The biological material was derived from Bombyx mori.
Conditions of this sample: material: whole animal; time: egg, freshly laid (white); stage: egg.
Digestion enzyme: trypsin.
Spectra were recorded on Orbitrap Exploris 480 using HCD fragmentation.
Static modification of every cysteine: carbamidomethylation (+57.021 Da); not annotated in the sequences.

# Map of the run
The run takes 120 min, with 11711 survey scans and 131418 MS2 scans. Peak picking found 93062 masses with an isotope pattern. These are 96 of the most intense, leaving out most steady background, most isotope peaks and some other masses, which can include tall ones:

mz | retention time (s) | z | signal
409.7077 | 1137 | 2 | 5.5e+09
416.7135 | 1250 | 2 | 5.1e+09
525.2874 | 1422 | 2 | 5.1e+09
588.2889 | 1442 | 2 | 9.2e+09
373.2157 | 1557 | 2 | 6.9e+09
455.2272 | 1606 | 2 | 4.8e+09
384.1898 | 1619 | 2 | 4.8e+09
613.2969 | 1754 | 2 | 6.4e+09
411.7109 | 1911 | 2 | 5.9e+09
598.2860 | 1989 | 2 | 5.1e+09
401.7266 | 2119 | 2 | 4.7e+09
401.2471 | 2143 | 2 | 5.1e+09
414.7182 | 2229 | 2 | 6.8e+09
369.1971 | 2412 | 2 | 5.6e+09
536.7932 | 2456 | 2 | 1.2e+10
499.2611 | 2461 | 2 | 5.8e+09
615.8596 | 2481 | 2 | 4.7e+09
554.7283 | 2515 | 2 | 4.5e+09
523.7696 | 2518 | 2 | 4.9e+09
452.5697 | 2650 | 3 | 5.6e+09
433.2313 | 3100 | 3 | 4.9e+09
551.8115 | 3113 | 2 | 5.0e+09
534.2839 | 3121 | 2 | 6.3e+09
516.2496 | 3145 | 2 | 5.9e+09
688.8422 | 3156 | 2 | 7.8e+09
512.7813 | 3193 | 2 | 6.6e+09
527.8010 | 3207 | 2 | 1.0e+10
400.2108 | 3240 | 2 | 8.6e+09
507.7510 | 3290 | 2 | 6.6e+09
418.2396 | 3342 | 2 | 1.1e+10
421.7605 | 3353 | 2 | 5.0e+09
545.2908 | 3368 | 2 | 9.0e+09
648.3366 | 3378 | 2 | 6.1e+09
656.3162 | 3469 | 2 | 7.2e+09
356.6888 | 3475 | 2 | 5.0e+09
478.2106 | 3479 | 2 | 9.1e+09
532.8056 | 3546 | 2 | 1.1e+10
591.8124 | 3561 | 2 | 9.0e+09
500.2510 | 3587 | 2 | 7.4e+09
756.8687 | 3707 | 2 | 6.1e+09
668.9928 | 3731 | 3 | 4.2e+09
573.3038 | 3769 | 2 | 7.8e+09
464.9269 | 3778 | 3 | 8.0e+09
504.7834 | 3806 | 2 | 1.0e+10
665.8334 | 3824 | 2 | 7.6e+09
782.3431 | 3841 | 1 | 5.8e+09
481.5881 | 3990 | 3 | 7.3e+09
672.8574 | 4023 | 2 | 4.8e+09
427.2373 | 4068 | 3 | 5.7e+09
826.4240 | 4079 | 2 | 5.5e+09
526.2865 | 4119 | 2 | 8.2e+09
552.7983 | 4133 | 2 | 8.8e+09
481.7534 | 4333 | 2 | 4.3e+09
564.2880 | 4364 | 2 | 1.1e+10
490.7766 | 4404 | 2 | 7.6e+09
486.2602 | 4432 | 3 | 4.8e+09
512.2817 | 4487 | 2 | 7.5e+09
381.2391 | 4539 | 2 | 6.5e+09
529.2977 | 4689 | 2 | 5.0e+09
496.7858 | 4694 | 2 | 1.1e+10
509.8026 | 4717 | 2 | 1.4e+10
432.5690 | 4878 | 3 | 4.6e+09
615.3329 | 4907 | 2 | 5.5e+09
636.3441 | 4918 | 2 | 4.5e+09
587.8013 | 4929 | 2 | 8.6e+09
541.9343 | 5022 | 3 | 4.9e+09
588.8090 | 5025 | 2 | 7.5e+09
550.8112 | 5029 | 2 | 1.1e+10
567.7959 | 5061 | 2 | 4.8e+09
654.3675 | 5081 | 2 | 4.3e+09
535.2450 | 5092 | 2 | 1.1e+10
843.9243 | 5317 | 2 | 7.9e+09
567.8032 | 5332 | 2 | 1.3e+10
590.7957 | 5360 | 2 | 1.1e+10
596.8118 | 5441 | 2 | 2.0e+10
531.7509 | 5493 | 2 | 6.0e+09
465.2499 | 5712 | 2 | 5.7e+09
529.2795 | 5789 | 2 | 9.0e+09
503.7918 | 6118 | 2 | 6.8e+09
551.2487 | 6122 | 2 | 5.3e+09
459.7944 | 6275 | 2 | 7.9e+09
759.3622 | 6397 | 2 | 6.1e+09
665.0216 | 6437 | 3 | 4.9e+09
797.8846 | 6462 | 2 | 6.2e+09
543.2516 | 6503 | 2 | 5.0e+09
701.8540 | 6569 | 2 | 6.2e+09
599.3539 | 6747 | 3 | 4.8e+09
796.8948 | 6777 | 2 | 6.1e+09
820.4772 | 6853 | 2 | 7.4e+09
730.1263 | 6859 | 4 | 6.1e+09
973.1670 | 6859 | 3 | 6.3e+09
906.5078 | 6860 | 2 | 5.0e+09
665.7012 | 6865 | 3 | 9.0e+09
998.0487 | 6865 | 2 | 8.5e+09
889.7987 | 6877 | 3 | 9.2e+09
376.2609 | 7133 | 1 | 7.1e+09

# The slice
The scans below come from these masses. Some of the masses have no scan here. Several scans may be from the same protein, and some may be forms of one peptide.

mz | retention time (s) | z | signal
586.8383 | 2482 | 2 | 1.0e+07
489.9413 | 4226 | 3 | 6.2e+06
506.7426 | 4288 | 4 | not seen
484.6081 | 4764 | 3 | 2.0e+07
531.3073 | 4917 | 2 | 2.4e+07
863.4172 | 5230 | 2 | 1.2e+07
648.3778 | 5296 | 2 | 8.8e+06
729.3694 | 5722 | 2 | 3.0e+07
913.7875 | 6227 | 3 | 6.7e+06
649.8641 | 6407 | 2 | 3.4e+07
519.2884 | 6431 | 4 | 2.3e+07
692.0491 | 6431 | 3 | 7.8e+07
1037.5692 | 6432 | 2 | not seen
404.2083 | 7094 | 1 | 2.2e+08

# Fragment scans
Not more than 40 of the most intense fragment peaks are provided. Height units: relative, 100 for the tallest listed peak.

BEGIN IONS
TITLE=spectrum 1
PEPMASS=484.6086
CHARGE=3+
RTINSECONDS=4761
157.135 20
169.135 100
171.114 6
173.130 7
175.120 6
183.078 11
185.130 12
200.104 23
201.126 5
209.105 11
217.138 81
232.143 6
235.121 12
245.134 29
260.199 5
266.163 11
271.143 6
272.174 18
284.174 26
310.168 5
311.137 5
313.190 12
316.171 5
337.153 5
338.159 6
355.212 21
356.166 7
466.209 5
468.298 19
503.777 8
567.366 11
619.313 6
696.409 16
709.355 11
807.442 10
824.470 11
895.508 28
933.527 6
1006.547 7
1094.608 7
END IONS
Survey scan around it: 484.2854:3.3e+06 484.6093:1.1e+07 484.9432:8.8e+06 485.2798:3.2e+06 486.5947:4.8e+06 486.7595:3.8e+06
Putative peptide: LMLAQAQEVIAHK
Est. probability: 0.99
Peak assignments: 157.135 [internal LA-CO]; 185.130 [internal LA]; 200.104 [internal AQ]; 209.105 [internal AH]; 217.138 [a2]; 245.134 [b2]; 266.163 [y2-H2O]; 271.143 [internal AQA]; 284.174 [y2]; 313.190 [internal LAQ]; 316.171 [internal MLA]; 355.212 [y3]; 468.298 [y4]; 503.777 [y9-NH3 2+]; 567.366 [y5]; 696.409 [y6]; 807.442 [y7-NH3]; 824.470 [y7]; 895.508 [y8]; 1006.547 [y9-NH3]; 1094.608 [y10]

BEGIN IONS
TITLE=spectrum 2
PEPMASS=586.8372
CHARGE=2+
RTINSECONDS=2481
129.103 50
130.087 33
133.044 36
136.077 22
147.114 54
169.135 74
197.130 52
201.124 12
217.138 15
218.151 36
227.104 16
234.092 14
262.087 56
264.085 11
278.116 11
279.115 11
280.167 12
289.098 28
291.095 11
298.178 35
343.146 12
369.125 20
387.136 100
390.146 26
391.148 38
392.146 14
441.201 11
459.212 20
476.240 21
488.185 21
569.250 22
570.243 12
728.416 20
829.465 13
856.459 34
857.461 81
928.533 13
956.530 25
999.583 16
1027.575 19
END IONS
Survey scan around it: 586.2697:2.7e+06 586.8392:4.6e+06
Putative peptide: RAELVSAEVAK
Est. probability: 0.90
Peak assignments: 129.103 [y1-H2O]; 130.087 [y1-NH3]; 147.114 [y1]; 201.124 [y2-NH3]; 218.151 [y2]; 856.459 [b8]

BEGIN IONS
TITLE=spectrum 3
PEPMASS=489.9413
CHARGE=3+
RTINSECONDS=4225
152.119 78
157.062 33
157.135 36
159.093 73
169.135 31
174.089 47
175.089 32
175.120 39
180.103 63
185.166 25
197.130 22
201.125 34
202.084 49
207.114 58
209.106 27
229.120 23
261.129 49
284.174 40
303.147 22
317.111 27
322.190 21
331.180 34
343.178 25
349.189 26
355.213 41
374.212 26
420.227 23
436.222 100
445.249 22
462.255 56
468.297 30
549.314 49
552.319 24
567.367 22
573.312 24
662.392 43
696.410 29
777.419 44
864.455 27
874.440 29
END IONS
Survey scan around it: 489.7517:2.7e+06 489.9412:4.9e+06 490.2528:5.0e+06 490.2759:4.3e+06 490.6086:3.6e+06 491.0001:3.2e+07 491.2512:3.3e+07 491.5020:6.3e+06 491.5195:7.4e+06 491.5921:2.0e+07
Relative to scan 1, the neutral mass is about 16.00 Da heavier. Shared peaks include that scan's y2, y3, y4, y5 and y6. Shifted by that mass: that scan's b2 to 261.129.
Putative peptide: LM(ox)LAQAQEVIAHK
Est. probability: 0.99
Peak assignments: 197.130 [b2-CH4SO]; 261.129 [b2]; 284.174 [y2]; 355.213 [y3]; 374.212 [b3]; 445.249 [b4]; 468.297 [y4]; 567.367 [y5]; 573.312 [b5]; 696.410 [y6]

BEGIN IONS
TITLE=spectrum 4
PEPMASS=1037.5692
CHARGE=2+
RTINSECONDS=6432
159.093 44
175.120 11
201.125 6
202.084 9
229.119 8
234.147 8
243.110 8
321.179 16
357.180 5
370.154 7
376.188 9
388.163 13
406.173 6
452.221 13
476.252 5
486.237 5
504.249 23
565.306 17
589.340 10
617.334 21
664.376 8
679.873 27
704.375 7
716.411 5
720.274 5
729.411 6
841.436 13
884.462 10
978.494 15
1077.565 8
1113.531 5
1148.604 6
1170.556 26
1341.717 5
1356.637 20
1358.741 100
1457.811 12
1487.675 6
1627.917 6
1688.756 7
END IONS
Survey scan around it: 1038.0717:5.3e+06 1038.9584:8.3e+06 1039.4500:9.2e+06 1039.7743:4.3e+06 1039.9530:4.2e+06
Putative peptide: DLFAGLVPLAVHHAAAASSAR
Est. probability: 0.99
Peak assignments: 175.120 [y1]; 201.125 [a2]; 229.119 [b2]; 376.188 [b3]; 476.252 [a5]; 486.237 [b5-H2O]; 504.249 [b5]; 589.340 [a6]; 617.334 [b6]; 679.873 [y14 2+]; 704.375 [y8]; 716.411 [b7]; 729.411 [y15 2+]; 841.436 [y9]; 978.494 [y10]; 1077.565 [y11]; 1148.604 [y12]; 1341.717 [y14-NH3]; 1358.741 [y14]; 1457.811 [y15]; 1627.917 [y17]

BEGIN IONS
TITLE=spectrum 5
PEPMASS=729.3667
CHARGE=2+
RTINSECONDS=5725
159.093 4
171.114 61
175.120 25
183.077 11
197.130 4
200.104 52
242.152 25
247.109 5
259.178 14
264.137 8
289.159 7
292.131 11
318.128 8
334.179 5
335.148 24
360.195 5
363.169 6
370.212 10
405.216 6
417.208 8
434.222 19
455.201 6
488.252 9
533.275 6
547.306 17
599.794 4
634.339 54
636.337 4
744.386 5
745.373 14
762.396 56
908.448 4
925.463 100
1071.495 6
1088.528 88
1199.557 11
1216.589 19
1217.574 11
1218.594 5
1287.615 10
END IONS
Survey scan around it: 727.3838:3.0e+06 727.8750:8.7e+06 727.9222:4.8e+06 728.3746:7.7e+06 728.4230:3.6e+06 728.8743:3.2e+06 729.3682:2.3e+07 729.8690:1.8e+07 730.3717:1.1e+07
Putative peptide: GLAQYYQSLVCR
Est. probability: 0.99
Peak assignments: 171.114 [b2]; 175.120 [y1]; 200.104 [internal AQ]; 242.152 [b3]; 264.137 [internal QY-CO]; 292.131 [internal QY]; 318.128 [y2-NH3]; 335.148 [y2]; 363.169 [internal AQY]; 370.212 [b4]; 434.222 [y3]; 533.275 [b5]; 547.306 [y4]; 599.794 [y9-H2O 2+]; 634.339 [y5]; 744.386 [y6-H2O]; 745.373 [y6-NH3]; 762.396 [y6]; 925.463 [y7]; 1071.495 [y8-NH3]; 1088.528 [y8]; 1199.557 [y9-NH3]; 1216.589 [y9]; 1287.615 [y10]

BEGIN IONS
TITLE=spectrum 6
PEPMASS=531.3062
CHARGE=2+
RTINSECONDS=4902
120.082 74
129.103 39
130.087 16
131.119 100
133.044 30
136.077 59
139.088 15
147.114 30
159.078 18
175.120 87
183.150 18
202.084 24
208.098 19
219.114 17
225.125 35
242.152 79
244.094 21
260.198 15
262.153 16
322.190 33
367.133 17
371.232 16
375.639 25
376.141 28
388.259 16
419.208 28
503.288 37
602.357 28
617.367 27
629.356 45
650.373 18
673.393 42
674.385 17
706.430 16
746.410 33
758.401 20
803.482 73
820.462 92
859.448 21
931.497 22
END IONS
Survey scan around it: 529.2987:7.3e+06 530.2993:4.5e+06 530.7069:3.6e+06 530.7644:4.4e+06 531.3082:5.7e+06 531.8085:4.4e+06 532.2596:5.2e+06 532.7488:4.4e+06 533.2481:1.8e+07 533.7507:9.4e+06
Putative peptide: LQFAVDQLK
Est. probability: 0.99
Peak assignments: 120.082 [imm F]; 129.103 [y1-H2O]; 130.087 [y1-NH3]; 147.114 [y1]; 225.125 [b2-NH3]; 242.152 [b2]; 260.198 [y2]; 371.232 [y3-NH3]; 388.259 [y3]; 503.288 [y4]; 602.357 [y5]; 673.393 [y6]; 820.462 [y7]; 931.497 [y8-NH3]

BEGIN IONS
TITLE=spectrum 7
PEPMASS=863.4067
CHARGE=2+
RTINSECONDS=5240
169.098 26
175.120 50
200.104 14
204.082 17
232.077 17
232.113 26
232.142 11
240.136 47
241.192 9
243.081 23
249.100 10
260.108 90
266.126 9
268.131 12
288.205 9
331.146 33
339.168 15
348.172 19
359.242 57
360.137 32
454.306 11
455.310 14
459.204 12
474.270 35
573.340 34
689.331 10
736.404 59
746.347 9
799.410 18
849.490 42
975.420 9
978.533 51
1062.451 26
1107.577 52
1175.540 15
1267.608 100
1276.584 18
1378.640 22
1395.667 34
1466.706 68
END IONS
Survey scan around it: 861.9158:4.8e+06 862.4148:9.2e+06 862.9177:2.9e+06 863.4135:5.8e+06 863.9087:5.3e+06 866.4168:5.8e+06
Putative peptide: VCAQCEELYVDALR
Est. probability: 0.99
Peak assignments: 175.120 [y1]; 200.104 [internal AQ]; 204.082 [internal CA-CO]; 232.077 [internal CA]; 232.113 [a2]; 260.108 [b2]; 288.205 [y2]; 331.146 [b3]; 359.242 [y3]; 360.137 [internal CAQ]; 459.204 [b4]; 474.270 [y4]; 573.340 [y5]; 689.331 [y11-H2O 2+]; 736.404 [y6]; 849.490 [y7]; 978.533 [y8]; 1107.577 [y9]; 1267.608 [y10]; 1378.640 [y11-NH3]; 1395.667 [y11]; 1466.706 [y12]

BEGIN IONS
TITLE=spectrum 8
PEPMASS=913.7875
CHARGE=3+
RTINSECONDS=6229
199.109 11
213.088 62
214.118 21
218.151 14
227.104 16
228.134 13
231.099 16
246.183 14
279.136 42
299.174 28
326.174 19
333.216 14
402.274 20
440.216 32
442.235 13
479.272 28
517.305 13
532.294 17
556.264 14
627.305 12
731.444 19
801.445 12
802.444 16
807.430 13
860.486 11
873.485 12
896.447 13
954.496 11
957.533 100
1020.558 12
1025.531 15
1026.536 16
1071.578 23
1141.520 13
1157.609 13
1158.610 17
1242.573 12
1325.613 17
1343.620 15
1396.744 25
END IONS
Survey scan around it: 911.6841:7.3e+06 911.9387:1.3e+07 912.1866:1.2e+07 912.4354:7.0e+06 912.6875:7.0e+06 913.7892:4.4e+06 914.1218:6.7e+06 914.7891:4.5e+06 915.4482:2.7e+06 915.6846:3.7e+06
Putative peptide: ANIMM(ox)AVHQETTPDLNPETLDALAK
Est. probability: 0.45
Alternatives: ANIM(ox)MAVHQETTPDLNPETLDALAK 0.40
Peak assignments for the leading candidate: 199.109 [internal TP]; 213.088 [internal PD]; 218.151 [y2]; 227.104 [internal PE]; 228.134 [internal NI]; 231.099 [internal ET]; 299.174 [b3]; 326.174 [internal PDL]; 402.274 [y4]; 440.216 [internal PDLN]; 479.272 [y9 2+]; 517.305 [y5]; 556.264 [internal PETLD]; 627.305 [internal PETLDA]; 860.486 [y8]; 957.533 [y9]; 1071.578 [y10]; 1141.520 [b10]; 1242.573 [b11]; 1325.613 [b12-H2O]; 1343.620 [b12]; 1396.744 [y13]

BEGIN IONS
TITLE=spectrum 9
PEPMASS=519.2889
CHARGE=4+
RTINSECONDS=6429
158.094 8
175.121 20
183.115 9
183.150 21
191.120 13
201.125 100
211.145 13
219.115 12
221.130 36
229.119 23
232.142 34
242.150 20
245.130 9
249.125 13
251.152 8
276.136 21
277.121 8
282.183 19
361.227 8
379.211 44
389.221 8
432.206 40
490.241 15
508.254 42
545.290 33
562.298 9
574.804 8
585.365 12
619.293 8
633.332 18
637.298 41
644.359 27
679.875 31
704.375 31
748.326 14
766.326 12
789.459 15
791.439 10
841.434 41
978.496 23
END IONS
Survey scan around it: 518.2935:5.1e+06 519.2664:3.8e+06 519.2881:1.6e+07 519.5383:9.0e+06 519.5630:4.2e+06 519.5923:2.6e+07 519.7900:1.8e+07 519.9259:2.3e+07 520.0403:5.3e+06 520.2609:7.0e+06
Same neutral mass as scan 4, in a different charge state and at about the same time. Shared peaks include scan 4's b2, y1, y8, y9, y10 and y14 2+.
Putative peptide: DLFAGLVPLAVHHAAAASSAR
Est. probability: 0.90
Peak assignments: 158.094 [y1-NH3]; 175.121 [y1]; 201.125 [a2]; 229.119 [b2]; 242.150 [internal AGL]; 276.136 [internal FAG]; 282.183 [internal PLA]; 389.221 [internal LFAG]; 562.298 [y6]; 574.804 [y12 2+]; 633.332 [y7]; 679.875 [y14 2+]; 704.375 [y8]; 841.434 [y9]; 978.496 [y10]

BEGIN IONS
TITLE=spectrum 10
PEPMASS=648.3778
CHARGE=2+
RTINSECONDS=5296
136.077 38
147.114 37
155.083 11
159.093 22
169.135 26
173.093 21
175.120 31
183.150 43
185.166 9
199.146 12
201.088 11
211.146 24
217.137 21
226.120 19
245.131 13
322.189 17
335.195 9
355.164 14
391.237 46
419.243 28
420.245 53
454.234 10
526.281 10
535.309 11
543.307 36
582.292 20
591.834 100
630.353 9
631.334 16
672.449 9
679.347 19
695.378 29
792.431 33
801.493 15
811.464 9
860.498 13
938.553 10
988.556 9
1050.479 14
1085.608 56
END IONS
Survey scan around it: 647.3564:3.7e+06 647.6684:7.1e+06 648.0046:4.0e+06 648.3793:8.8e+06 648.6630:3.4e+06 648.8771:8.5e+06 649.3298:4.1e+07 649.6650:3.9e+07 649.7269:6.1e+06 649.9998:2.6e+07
Putative peptide: IPPQEVQIPFK
Est. probability: 0.99
Peak assignments: 147.114 [y1]; 183.150 [a2]; 211.146 [b2]; 217.137 [internal PF-CO]; 226.120 [internal PQ]; 245.131 [internal PF]; 355.164 [internal PQE]; 391.237 [y3]; 454.234 [internal PQEV]; 543.307 [y9 2+]; 582.292 [internal PQEVQ]; 591.834 [y10 2+]; 679.347 [internal PPQEVQ]; 695.378 [internal PQEVQI]; 792.431 [b7]; 860.498 [y7]; 988.556 [y8]; 1085.608 [y9]

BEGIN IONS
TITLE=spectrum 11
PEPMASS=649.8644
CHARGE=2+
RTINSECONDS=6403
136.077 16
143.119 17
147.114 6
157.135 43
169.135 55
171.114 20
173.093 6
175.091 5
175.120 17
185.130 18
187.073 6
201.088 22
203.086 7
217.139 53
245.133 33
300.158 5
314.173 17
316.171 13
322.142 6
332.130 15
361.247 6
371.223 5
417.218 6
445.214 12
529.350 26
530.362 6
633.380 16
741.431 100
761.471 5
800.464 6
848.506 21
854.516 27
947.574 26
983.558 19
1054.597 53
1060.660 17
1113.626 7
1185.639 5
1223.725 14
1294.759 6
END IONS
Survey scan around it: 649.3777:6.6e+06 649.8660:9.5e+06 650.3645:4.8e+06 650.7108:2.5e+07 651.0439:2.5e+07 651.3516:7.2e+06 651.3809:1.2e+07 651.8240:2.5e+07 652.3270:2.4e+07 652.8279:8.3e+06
Putative peptide: LMAELPDLLQR
Est. probability: 0.99
Peak assignments: 173.093 [internal AE-CO]; 175.091 [internal MA-CO]; 175.120 [y1]; 201.088 [internal AE]; 203.086 [internal MA]; 217.139 [a2]; 245.133 [b2]; 314.173 [internal AEL]; 316.171 [b3]; 332.130 [internal MAE]; 371.223 [y6 2+]; 417.218 [a4]; 445.214 [b4]; 529.350 [y4]; 741.431 [y6]; 854.516 [y7]; 983.558 [y8]; 1054.597 [y9]; 1185.639 [y10]

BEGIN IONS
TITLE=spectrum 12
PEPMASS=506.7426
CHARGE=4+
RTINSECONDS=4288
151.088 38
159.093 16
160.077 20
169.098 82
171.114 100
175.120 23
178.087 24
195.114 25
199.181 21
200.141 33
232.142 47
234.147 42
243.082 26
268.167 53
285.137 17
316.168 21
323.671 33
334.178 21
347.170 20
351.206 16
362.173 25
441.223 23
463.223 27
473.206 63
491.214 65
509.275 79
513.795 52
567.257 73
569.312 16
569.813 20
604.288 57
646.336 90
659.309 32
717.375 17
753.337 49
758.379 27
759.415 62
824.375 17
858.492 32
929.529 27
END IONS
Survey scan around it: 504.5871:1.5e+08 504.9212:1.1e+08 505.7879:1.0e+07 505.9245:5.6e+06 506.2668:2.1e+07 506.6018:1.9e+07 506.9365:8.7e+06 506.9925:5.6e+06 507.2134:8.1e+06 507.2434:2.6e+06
Putative peptide: NLQEAMKDNDFIYHER selected as M+1
Est. probability: 0.75
Peak assignments: 175.120 [y1]; 200.141 [a2]; 441.223 [y3]; 604.288 [y4]; 717.375 [y5]

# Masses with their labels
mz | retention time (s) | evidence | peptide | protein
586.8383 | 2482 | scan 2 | RAELVSAEVAK | BRO1 domain-containing protein (A0A8R1WH06)
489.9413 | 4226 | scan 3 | LM(ox)LAQAQEVIAHK | BRO1 domain-containing protein (A0A8R1WH06)
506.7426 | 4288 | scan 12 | NLQEAMKDNDFIYHER selected as M+1 (uncertain) | BRO1 domain-containing protein (A0A8R1WH06), if the peptide is right
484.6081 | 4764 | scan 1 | LMLAQAQEVIAHK | BRO1 domain-containing protein (A0A8R1WH06)
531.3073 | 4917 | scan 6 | LQFAVDQLK | BRO1 domain-containing protein (A0A8R1WH06)
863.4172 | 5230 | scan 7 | VCAQCEELYVDALR | BRO1 domain-containing protein (A0A8R1WH06)
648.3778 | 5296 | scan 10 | IPPQEVQIPFK | BRO1 domain-containing protein (A0A8R1WH06)
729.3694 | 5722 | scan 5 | GLAQYYQSLVCR | BRO1 domain-containing protein (A0A8R1WH06)
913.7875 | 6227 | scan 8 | ANIMM(ox)AVHQETTPDLNPETLDALAK (site uncertain) | BRO1 domain-containing protein (A0A8R1WH06)
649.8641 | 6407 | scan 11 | LMAELPDLLQR | BRO1 domain-containing protein (A0A8R1WH06)
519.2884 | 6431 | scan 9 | DLFAGLVPLAVHHAAAASSAR | BRO1 domain-containing protein (A0A8R1WH06)
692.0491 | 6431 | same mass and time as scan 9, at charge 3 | DLFAGLVPLAVHHAAAASSAR | BRO1 domain-containing protein (A0A8R1WH06)
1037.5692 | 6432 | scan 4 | DLFAGLVPLAVHHAAAASSAR | BRO1 domain-containing protein (A0A8R1WH06)
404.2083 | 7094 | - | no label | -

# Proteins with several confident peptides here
- Scans 1, 2, 3, 4, 5, 6, 7, 8, 9, 10 and 11: 9 peptides of BRO1 domain-containing protein (A0A8R1WH06). These scans cover residues 79-89, 160-197, 211-224, 252-263, 275-283, 350-381 and 434-444 of its 825 residues. Scan 12 may belong here too.